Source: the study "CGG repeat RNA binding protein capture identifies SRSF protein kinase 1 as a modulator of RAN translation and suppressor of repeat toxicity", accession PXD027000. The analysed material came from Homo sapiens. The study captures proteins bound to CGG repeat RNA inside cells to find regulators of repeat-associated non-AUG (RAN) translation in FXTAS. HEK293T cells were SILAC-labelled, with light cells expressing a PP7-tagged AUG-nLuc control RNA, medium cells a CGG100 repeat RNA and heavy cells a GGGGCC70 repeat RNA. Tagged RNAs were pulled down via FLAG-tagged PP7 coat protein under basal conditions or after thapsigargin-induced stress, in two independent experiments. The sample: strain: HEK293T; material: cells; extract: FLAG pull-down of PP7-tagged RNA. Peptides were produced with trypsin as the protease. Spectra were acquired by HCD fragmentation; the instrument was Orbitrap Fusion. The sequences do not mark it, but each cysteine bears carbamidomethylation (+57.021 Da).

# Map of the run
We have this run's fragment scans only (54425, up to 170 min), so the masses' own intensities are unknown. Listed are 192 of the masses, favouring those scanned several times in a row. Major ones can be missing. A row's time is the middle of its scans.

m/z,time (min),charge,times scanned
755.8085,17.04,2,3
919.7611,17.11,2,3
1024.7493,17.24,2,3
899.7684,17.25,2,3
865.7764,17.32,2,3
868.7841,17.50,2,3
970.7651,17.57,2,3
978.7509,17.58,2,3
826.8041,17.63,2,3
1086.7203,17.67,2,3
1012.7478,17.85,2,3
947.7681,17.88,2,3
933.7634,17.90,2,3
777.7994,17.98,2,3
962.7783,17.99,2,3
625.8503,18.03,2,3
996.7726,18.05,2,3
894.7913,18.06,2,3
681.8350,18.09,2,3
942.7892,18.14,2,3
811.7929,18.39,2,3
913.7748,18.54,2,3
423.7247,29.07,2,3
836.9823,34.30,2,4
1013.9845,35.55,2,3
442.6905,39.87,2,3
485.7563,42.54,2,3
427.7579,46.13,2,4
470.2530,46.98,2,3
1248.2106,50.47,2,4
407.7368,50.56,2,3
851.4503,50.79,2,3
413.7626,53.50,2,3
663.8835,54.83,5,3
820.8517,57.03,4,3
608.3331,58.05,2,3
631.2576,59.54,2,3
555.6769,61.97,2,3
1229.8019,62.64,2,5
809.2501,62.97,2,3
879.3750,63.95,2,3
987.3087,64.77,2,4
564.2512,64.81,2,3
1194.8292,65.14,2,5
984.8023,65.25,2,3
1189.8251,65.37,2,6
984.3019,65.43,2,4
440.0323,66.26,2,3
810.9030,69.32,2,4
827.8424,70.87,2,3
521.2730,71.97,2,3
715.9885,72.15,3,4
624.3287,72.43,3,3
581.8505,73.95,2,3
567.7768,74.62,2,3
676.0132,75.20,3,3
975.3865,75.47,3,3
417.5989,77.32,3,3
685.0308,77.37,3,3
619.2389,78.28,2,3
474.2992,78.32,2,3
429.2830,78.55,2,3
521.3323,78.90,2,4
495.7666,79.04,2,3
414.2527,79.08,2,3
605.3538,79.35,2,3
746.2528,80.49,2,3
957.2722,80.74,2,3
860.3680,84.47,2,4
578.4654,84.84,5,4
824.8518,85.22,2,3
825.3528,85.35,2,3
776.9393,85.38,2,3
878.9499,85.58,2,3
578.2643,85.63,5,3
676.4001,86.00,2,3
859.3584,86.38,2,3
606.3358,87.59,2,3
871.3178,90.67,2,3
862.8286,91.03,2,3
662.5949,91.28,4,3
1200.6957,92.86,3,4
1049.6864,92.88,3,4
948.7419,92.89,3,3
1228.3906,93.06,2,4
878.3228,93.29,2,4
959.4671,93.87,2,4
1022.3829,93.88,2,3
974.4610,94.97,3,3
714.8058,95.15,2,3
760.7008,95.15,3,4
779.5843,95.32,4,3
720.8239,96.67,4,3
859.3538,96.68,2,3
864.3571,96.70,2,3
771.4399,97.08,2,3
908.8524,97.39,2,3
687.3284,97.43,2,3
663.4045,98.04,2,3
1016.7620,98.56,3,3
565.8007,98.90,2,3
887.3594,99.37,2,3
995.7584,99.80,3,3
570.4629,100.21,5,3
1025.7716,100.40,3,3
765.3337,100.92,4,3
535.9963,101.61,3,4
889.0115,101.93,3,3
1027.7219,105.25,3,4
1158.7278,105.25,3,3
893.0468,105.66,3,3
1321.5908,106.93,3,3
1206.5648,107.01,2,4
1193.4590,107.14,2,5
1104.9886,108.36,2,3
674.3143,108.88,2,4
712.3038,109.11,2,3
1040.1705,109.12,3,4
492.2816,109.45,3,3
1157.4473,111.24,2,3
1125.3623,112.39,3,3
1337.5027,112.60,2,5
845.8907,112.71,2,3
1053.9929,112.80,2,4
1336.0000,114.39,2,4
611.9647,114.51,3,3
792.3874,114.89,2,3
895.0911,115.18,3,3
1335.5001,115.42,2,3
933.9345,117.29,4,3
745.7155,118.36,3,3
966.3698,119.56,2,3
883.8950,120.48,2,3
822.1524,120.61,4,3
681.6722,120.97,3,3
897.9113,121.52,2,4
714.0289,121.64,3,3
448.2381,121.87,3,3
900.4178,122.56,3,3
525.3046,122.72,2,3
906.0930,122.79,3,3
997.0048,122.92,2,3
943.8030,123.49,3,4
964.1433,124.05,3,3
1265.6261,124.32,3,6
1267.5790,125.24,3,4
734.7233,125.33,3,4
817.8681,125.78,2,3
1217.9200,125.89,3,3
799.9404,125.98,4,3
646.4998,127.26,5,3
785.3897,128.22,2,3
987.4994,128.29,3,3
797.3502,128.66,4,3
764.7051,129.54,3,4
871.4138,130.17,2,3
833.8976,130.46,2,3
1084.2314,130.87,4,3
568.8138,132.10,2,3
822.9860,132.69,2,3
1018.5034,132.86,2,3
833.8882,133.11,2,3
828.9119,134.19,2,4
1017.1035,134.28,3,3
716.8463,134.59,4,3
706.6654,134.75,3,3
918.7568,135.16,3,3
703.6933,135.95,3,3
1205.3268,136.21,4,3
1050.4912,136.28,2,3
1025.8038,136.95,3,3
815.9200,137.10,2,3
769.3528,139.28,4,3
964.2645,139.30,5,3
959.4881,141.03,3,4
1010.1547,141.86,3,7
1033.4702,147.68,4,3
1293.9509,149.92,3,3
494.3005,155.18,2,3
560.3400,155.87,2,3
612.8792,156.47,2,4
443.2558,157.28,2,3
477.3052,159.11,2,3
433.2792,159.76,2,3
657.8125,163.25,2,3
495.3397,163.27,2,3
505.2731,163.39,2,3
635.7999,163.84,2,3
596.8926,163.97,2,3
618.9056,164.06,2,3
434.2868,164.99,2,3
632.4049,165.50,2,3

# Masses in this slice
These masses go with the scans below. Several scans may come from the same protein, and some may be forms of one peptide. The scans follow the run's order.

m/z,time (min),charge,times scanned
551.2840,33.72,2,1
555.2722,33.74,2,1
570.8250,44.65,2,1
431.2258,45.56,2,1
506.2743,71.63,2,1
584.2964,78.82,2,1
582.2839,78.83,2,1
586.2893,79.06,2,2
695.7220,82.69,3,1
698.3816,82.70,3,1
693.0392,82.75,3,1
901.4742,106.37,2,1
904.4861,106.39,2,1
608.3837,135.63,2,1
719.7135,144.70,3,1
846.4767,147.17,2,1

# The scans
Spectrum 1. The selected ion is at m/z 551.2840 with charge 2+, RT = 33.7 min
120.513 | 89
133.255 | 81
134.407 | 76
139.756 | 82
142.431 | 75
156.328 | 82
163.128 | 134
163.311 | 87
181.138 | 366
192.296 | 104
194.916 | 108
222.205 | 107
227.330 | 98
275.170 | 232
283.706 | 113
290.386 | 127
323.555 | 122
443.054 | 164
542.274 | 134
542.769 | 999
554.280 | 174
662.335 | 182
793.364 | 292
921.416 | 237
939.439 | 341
Peak assignments: {"542.77": "p-NH3++", "181.14": "y1", "939.44": "y7", "793.36": "b6", "921.42": "b7", "662.34": "b5", "554.28": "y4", "542.27": "p-H2O++", "163.13": "y1-H2O"}
Top hit: R[+6.0201]QQENMQR[+6.0201]
Match confidence: 99%
Also possible: n/a

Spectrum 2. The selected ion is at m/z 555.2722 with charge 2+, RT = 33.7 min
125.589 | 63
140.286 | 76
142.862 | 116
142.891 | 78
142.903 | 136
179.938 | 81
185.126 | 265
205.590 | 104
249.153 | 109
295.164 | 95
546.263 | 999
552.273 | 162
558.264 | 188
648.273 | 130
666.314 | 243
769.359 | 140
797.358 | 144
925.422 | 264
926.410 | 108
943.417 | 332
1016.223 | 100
Peak assignments: {"546.26": "p-H2O++", "943.42": "y7", "185.13": "y1", "666.31": "b5", "558.26": "y4", "552.27": "b4", "797.36": "b6", "769.36": "a6"}
Top hit: R[+10.0083]QQENMQR[+10.0083]
Match confidence: 99%
Also possible: n/a

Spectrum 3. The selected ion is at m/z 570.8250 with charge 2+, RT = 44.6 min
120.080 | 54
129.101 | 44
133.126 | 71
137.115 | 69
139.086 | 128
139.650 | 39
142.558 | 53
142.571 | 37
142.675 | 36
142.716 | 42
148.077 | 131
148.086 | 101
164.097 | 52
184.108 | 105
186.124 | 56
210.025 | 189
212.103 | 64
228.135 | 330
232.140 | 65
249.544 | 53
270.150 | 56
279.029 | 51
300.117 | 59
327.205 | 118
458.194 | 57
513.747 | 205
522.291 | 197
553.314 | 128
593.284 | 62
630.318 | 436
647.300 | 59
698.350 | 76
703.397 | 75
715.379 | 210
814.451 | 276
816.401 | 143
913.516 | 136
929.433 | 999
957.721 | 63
Peak assignments: {"228.14": "b2", "814.45": "y7", "715.38": "y6", "913.52": "y8", "327.21": "b3", "698.35": "y6-NH3", "133.13": "y1-H2O"}
Top hit: INVVNNHQAK[+4.0251]
Match confidence: 60%
Also possible: n/a

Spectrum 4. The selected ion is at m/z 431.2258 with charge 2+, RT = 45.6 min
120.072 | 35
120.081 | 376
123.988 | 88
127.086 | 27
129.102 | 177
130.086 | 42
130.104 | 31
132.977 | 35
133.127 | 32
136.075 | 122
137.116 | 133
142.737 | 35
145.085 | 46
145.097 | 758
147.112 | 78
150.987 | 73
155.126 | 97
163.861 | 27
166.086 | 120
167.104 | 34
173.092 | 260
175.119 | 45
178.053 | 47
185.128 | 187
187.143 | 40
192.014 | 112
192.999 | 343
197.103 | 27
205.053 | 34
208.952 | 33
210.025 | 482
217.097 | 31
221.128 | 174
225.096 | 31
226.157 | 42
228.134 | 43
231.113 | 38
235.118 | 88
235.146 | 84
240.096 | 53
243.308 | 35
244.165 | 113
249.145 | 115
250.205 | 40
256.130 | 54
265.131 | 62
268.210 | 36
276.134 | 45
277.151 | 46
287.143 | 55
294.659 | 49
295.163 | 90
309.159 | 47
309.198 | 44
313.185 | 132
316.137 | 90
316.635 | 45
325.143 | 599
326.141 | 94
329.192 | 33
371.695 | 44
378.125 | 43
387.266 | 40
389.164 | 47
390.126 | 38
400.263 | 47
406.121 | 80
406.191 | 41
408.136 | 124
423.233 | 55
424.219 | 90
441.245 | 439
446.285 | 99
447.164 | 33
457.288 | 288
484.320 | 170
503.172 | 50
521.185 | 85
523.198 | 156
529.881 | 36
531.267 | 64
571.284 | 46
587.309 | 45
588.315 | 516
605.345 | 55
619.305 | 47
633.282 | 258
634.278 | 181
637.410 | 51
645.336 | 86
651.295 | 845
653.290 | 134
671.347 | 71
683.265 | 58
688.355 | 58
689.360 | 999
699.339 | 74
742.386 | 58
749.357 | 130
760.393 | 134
Peak assignments: {"689.36": "y5", "145.10": "a2", "588.32": "y4", "441.25": "y3", "120.08": "immonium F", "173.09": "b2", "185.13": "y1", "760.39": "y6", "313.19": "y2", "424.22": "y3-NH3", "671.35": "y5-H2O", "742.39": "y6-H2O", "423.23": "y3-H2O", "256.13": "b3-H2O", "294.66": "y4++", "571.28": "y4-NH3", "371.70": "y6-H2O++"}
Top hit: TATFQQR[+10.0083]
Match confidence: 99%
Also possible: n/a

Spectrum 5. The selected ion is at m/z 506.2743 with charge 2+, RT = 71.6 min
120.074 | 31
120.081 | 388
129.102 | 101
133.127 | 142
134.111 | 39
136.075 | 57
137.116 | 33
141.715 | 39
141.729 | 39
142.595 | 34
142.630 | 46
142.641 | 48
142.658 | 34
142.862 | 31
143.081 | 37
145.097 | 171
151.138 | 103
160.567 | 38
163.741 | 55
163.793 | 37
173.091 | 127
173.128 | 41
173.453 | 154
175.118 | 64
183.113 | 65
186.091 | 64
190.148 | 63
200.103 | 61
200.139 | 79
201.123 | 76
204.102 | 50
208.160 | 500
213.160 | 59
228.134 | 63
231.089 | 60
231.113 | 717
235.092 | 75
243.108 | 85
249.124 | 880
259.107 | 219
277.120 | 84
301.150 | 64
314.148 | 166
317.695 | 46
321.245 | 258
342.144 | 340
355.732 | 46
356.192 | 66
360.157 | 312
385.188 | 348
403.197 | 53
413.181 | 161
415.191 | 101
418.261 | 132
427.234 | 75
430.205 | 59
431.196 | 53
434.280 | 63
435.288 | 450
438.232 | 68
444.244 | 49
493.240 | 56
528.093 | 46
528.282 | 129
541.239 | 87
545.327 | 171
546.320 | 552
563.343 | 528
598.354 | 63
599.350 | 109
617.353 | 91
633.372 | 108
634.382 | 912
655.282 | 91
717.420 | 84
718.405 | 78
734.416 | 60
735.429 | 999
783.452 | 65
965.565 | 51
Peak assignments: {"735.43": "y7", "634.38": "y6", "249.12": "a2", "546.32": "y5-NH3", "563.34": "y5", "208.16": "y2", "435.29": "y4", "120.08": "immonium F", "360.16": "b3-H2O", "321.25": "y3", "259.11": "b2-H2O", "145.10": "internal TA-CO", "314.15": "internal AQN", "133.13": "y1-H2O", "418.26": "y4-NH3", "173.09": "internal TA", "151.14": "y1", "415.19": "internal TAQN", "617.35": "y6-NH3", "243.11": "internal QN", "717.42": "y7-H2O", "277.12": "b2", "200.14": "internal NL-CO", "718.41": "y7-NH3", "356.19": "internal QNL", "301.15": "internal TAQ", "190.15": "y2-H2O", "228.13": "internal NL", "200.10": "internal AQ", "431.20": "b4-H2O", "317.70": "y6++", "134.11": "y1-NH3"}
Top hit: EFTAQNLGK[+4.0251]
Match confidence: 99%
Also possible: n/a

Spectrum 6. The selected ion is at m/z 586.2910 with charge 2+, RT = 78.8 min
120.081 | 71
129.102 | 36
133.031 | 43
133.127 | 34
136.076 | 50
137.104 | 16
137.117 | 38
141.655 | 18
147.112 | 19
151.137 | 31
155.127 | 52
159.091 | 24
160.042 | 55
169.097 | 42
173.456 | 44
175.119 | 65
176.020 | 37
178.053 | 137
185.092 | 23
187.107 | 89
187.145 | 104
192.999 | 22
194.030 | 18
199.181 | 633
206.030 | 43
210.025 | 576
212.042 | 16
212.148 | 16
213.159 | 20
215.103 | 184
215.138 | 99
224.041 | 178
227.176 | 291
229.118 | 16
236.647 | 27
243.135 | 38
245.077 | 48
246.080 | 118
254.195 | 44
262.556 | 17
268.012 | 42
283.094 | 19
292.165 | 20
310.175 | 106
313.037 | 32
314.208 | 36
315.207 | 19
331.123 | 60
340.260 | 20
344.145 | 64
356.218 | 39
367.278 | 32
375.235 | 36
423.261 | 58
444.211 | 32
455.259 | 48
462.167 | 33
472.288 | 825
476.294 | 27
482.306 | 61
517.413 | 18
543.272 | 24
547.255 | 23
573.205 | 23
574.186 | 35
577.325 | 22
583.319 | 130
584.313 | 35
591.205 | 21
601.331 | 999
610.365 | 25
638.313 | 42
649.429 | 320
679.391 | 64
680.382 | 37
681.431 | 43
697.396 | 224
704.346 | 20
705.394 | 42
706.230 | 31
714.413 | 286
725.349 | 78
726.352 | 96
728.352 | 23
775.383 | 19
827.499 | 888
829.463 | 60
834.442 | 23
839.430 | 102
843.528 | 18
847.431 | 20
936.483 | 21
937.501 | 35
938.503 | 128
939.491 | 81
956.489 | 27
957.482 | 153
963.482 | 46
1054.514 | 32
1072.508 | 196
Peak assignments: {"697.40": "y6", "1072.51": "y9", "215.10": "b2", "957.48": "y8", "187.11": "a2", "679.39": "y6-H2O", "344.15": "b3", "482.31": "y4", "155.13": "y1", "254.20": "y2", "137.12": "y1-H2O", "367.28": "y3", "610.37": "y5"}
Top hit: VDEMSQDIVK[+8.0142]
Match confidence: 90%
Also possible: n/a

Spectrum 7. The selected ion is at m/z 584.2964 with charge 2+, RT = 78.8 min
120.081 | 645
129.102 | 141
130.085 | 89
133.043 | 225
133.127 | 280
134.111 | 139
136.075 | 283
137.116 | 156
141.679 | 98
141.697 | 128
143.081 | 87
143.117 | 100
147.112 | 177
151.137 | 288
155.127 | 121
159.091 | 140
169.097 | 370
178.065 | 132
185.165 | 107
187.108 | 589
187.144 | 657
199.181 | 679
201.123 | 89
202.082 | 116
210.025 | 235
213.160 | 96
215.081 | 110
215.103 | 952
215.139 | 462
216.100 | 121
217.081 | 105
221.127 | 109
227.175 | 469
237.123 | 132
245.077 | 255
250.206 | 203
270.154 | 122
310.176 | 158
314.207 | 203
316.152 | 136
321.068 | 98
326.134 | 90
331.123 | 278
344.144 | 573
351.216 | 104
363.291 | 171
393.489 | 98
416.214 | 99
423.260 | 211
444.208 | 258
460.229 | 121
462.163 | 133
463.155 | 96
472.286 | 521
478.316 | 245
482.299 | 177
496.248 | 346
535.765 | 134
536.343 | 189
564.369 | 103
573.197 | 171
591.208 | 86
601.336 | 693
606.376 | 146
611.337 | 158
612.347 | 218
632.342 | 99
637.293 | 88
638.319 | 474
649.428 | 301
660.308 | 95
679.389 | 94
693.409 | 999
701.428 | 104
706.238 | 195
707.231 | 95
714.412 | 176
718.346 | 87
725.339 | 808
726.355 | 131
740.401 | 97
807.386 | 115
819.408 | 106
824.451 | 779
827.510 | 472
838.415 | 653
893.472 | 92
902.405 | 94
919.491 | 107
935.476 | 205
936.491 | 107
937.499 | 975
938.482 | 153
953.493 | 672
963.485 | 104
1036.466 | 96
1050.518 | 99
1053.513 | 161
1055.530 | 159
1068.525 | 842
Compared with scan 6, the neutral mass is about 3.99 Da lighter. The peaks in common include that scan's b2 and b3. Moved by the same mass: that scan's y1 to 151.14, y2 to 250.21, y3 to 363.29, y4 to 478.32, y5 to 606.38.
Peak assignments: {"693.41": "y6", "215.10": "b2", "1068.53": "y9", "824.45": "y7", "953.49": "y8", "187.11": "a2", "344.14": "b3", "151.14": "y1", "133.13": "y1-H2O", "331.12": "internal SQD", "444.21": "internal SQDI", "478.32": "y4", "935.48": "y8-H2O", "250.21": "y2", "363.29": "y3", "606.38": "y5", "134.11": "y1-NH3", "316.15": "a3", "462.16": "internal MSQD", "1050.52": "y9-H2O", "326.13": "b3-H2O"}
Top hit: VDEMSQDIVK[+4.0251]
Match confidence: 99%
Also possible: n/a

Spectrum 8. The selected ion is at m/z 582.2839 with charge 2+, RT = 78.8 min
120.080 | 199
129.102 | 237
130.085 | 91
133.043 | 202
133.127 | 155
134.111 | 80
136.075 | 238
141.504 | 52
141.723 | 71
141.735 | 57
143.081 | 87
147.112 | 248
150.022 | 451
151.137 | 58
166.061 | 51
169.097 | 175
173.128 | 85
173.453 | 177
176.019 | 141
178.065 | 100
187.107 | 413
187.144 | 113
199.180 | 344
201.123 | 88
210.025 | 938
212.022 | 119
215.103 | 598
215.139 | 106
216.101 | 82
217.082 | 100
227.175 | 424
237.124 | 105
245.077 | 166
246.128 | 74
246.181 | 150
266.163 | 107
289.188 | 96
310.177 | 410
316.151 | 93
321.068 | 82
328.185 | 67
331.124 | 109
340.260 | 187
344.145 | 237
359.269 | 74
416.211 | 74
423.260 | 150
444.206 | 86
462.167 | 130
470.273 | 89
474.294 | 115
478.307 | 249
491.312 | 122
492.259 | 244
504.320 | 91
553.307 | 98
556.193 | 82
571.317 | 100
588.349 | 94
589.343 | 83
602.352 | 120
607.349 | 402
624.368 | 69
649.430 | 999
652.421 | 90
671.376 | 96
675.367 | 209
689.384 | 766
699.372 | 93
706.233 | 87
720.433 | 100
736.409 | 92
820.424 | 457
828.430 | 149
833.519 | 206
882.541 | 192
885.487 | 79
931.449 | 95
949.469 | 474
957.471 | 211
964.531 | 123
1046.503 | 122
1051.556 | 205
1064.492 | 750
Compared with scan 7, the neutral mass is about 4.02 Da lighter. Recurring here: that scan's b2 and b3. Moved by the same mass: that scan's y1 to 147.11, y2 to 246.18, y3 to 359.27, y4 to 474.29, y5 to 602.35.
Peak assignments: {"689.38": "y6", "1064.49": "y9", "215.10": "b2", "949.47": "y8", "820.42": "y7", "187.11": "a2", "147.11": "y1", "344.15": "b3", "129.10": "y1-H2O", "246.18": "y2", "462.17": "internal MSQD", "602.35": "y5", "474.29": "y4", "331.12": "internal SQD", "671.38": "y6-H2O", "931.45": "y8-H2O", "316.15": "a3", "130.09": "y1-NH3", "444.21": "internal SQDI", "359.27": "y3", "328.19": "internal DIV"}
Top hit: VDEMSQDIVK
Match confidence: 99%
Also possible: n/a

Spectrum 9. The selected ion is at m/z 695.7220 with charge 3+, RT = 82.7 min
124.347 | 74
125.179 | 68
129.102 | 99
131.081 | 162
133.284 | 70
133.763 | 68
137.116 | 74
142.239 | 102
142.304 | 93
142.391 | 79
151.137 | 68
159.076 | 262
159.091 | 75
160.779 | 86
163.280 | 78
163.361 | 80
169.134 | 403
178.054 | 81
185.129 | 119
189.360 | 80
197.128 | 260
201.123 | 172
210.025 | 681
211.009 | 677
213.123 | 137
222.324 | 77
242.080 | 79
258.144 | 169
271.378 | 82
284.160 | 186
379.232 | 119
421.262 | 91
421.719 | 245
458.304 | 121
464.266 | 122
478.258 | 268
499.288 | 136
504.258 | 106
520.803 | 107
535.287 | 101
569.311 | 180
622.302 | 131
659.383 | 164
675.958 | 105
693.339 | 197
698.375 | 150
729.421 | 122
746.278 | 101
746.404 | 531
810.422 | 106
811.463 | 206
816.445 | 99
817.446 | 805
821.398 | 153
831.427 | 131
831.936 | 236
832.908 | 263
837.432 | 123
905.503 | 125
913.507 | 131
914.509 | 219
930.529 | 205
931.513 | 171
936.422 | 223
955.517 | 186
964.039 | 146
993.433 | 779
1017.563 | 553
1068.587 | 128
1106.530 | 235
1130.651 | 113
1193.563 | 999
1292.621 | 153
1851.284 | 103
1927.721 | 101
Peak assignments: {"817.45": "y8", "1017.56": "y10", "746.40": "y7", "478.26": "b9++", "159.08": "b2", "421.72": "b8++", "914.51": "y17++", "930.53": "y9", "955.52": "b9", "569.31": "b11-H2O++", "258.14": "b3", "659.38": "y6", "131.08": "a2", "964.04": "y18++", "913.51": "y9-NH3", "1068.59": "b10", "905.50": "y17-H2O++", "458.30": "y4", "1130.65": "y11", "151.14": "y1"}
Top hit: SAVADK[+4.0251]HELLSLASSNHLGK[+4.0251]
Match confidence: 99%
Also possible: n/a

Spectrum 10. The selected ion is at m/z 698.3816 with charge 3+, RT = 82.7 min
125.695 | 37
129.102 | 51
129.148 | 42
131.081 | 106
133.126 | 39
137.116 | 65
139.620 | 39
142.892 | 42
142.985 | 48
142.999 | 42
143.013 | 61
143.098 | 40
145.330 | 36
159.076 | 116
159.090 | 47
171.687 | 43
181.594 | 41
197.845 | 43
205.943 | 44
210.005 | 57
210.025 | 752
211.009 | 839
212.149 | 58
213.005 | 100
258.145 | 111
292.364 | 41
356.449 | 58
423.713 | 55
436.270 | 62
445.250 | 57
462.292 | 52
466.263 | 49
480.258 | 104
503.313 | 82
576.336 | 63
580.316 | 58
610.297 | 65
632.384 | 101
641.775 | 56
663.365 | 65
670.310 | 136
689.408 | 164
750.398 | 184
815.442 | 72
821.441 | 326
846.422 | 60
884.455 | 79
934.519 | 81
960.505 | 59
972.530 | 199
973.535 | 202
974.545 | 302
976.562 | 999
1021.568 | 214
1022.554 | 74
Peak assignments: {"821.44": "y8", "1021.57": "y10", "750.40": "y7", "159.08": "b2", "258.15": "b3", "131.08": "a2", "480.26": "b9++", "934.52": "y9", "137.12": "y1-H2O", "663.37": "y6", "576.34": "y5", "846.42": "b8", "580.32": "b6", "212.15": "y2", "423.71": "b8++", "462.29": "y4"}
Top hit: SAVADK[+8.0142]HELLSLASSNHLGK[+8.0142]
Match confidence: 99%
Also possible: n/a

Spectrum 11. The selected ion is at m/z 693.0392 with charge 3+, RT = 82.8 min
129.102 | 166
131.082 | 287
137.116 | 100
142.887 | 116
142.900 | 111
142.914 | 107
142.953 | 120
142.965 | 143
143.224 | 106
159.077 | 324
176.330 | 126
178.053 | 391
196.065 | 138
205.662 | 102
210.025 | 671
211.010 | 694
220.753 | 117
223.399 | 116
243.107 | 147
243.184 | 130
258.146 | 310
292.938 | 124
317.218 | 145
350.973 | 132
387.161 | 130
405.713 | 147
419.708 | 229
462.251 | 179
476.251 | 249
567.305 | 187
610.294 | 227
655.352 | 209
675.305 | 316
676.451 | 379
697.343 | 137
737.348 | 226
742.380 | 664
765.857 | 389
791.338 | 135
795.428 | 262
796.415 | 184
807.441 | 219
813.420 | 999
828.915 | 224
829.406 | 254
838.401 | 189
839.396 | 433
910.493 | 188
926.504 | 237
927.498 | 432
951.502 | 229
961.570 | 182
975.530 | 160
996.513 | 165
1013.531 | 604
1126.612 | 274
Against scan 9, the neutral mass is about 8.05 Da lighter. Shared peaks include scan 9's b2 and b3. Shifted by that mass, divided by the ion's charge: scan 9's y17++ to 910.49.
Peak assignments: {"813.42": "y8", "742.38": "y7", "1013.53": "y10", "159.08": "b2", "258.15": "b3", "131.08": "a2", "1126.61": "y11", "476.25": "b9++", "926.50": "y9", "419.71": "b8++", "951.50": "b9", "655.35": "y6", "838.40": "b8", "910.49": "y17++", "567.31": "b11-H2O++", "129.10": "y1-H2O", "996.51": "y10-NH3", "317.22": "y3"}
Top hit: SAVADKHELLSLASSNHLGK
Match confidence: 99%
Also possible: n/a

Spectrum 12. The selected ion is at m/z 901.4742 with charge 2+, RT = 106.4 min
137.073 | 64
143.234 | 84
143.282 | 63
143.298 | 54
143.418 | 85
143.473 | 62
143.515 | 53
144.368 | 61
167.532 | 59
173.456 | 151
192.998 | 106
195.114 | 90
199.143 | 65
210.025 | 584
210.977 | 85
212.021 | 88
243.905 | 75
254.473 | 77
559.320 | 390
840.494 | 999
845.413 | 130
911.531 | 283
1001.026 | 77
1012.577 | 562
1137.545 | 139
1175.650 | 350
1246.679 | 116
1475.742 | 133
Peak assignments: {"840.49": "y8", "1012.58": "y10", "559.32": "y5", "1175.65": "y11", "911.53": "y9", "1475.74": "y14", "1246.68": "y12", "199.14": "b2"}
Top hit: VVQNDAYTAPALPSSIR
Match confidence: 99%
Also possible: n/a

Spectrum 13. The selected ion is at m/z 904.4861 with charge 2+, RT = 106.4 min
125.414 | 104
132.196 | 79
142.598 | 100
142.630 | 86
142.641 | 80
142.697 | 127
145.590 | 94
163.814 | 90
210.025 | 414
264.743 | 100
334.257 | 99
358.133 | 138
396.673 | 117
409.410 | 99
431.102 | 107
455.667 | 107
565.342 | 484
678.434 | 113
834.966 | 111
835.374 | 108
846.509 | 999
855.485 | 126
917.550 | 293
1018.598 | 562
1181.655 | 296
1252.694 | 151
Relative to scan 12, the neutral mass is about 6.02 Da heavier. Shifted by that mass: scan 12's y5 to 565.34, y8 to 846.51, y9 to 917.55, y10 to 1018.60, y11 to 1181.66.
Peak assignments: {"846.51": "y8", "1018.60": "y10", "565.34": "y5", "1181.66": "y11", "917.55": "y9", "1252.69": "y12", "358.13": "internal QND", "678.43": "y6"}
Top hit: VVQNDAYTAPALPSSIR[+6.0201]
Match confidence: 90%
Also possible: n/a

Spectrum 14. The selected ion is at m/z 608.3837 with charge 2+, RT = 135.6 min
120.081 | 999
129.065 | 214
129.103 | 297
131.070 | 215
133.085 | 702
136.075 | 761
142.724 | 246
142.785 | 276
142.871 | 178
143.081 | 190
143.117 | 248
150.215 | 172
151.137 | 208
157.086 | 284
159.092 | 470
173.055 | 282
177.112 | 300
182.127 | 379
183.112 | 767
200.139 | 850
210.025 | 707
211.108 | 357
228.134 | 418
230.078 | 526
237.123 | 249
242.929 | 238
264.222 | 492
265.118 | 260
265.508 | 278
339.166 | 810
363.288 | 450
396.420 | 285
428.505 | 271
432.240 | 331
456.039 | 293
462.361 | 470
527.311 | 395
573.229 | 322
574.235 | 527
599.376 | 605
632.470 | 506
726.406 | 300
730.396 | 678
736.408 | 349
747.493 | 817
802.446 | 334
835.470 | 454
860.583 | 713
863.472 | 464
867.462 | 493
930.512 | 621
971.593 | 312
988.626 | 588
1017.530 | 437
Peak assignments: {"200.14": "a2", "747.49": "y7", "339.17": "b3-NH3", "860.58": "y8", "599.38": "p-H2O++", "988.63": "y9", "632.47": "y6", "264.22": "y2", "462.36": "y4", "835.47": "b8-H2O", "363.29": "y3", "228.13": "b2", "211.11": "b2-NH3", "736.41": "b7-H2O", "971.59": "y9-NH3", "151.14": "y1"}
Top hit: QVQIDGLVVLK[+4.0251]
Match confidence: 99%
Also possible: n/a

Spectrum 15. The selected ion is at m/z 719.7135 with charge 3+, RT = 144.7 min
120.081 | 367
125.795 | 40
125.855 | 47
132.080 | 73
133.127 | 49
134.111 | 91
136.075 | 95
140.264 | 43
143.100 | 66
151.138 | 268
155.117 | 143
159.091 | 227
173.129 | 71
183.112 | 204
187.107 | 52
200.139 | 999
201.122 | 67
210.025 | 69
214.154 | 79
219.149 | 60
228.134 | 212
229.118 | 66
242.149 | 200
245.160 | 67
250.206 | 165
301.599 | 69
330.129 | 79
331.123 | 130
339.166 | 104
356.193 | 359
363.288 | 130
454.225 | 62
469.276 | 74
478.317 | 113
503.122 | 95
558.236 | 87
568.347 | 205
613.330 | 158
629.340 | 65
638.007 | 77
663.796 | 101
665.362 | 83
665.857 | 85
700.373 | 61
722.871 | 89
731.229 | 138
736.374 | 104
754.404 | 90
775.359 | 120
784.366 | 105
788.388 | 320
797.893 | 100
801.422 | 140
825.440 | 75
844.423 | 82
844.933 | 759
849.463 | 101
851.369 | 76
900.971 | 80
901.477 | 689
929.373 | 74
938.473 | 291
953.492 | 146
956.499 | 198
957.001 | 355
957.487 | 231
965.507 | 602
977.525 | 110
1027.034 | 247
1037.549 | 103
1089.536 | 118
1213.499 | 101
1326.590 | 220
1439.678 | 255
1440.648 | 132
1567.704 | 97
Relative to scan 7, the neutral mass is about 989.54 Da heavier. The peaks in common include scan 7's y1, y2, y3, y4 and y8.
Peak assignments: {"200.14": "a2", "844.93": "y14++", "901.48": "y15++", "965.51": "y16++", "356.19": "b3", "957.00": "y16-NH3++", "788.39": "y13++", "151.14": "y1", "228.13": "b2", "242.15": "internal LQ", "956.50": "y16-H2O++", "250.21": "y2", "953.49": "y8", "363.29": "y3", "331.12": "internal SQD", "478.32": "y4", "339.17": "b3-NH3", "134.11": "y1-NH3", "722.87": "y12++", "665.36": "y11++", "214.15": "internal LQ-CO", "469.28": "b4", "201.12": "internal DI-CO", "229.12": "internal DI", "133.13": "y1-H2O"}
Top hit: NLQLLMDR[+6.0201]VDEMSQDIVK[+4.0251]
Match confidence: 99%
Also possible: n/a

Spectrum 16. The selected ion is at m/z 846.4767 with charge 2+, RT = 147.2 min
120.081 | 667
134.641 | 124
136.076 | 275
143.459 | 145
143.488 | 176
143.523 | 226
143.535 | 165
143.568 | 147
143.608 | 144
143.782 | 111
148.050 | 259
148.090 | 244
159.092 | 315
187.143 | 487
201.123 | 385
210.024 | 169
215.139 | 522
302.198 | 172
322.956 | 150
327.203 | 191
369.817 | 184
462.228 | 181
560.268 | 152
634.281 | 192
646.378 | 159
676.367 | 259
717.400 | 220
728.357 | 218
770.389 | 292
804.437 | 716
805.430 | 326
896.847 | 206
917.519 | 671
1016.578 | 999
Peak assignments: {"1016.58": "y10", "804.44": "y8", "917.52": "y9", "120.08": "immonium F", "215.14": "b2", "187.14": "a2", "201.12": "internal LS", "676.37": "b6", "717.40": "y7", "327.20": "internal NIV", "302.20": "y2"}
Top hit: TLFSNIVLSGGSTLFK[+8.0142]
Match confidence: 90%
Also possible: n/a

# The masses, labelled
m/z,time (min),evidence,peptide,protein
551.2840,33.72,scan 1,R[+6.0201]QQENMQR[+6.0201],EIF3H
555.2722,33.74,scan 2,R[+10.0083]QQENMQR[+10.0083],EIF3H
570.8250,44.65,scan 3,INVVNNHQAK[+4.0251] (uncertain),"POLDIP3, if the peptide is right"
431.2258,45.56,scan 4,TATFQQR[+10.0083],POLDIP3
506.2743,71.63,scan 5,EFTAQNLGK[+4.0251],EIF3H
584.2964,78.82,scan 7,VDEMSQDIVK[+4.0251],EIF3H
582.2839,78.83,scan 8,VDEMSQDIVK,EIF3H
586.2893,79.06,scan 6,VDEMSQDIVK[+8.0142],EIF3H
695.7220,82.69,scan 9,SAVADK[+4.0251]HELLSLASSNHLGK[+4.0251],EIF3H
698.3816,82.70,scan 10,SAVADK[+8.0142]HELLSLASSNHLGK[+8.0142],EIF3H
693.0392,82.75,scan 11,SAVADKHELLSLASSNHLGK,EIF3H
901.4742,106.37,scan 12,VVQNDAYTAPALPSSIR,POLDIP3
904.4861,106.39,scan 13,VVQNDAYTAPALPSSIR[+6.0201],POLDIP3
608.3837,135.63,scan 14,QVQIDGLVVLK[+4.0251],EIF3H
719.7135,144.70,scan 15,NLQLLMDR[+6.0201]VDEMSQDIVK[+4.0251],EIF3H
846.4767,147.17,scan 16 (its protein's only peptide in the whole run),TLFSNIVLSGGSTLFK[+8.0142],ACTR1A (rests on one peptide)

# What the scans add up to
- Scans 1, 2, 5, 6, 7, 8, 9, 10, 11, 14 and 15: 6 peptides of Eukaryotic translation initiation factor 3 subunit H (EIF3H, O15372). These scans cover residues 38-48, 222-259, 281-288 and 332-340 of its 352 residues.
- Scans 4, 12 and 13: 2 peptides of Polymerase delta-interacting protein 3 (POLDIP3, Q9BY77). These scans cover residues 47-53 and 230-246 of its 421 residues. Scan 3 may belong here too.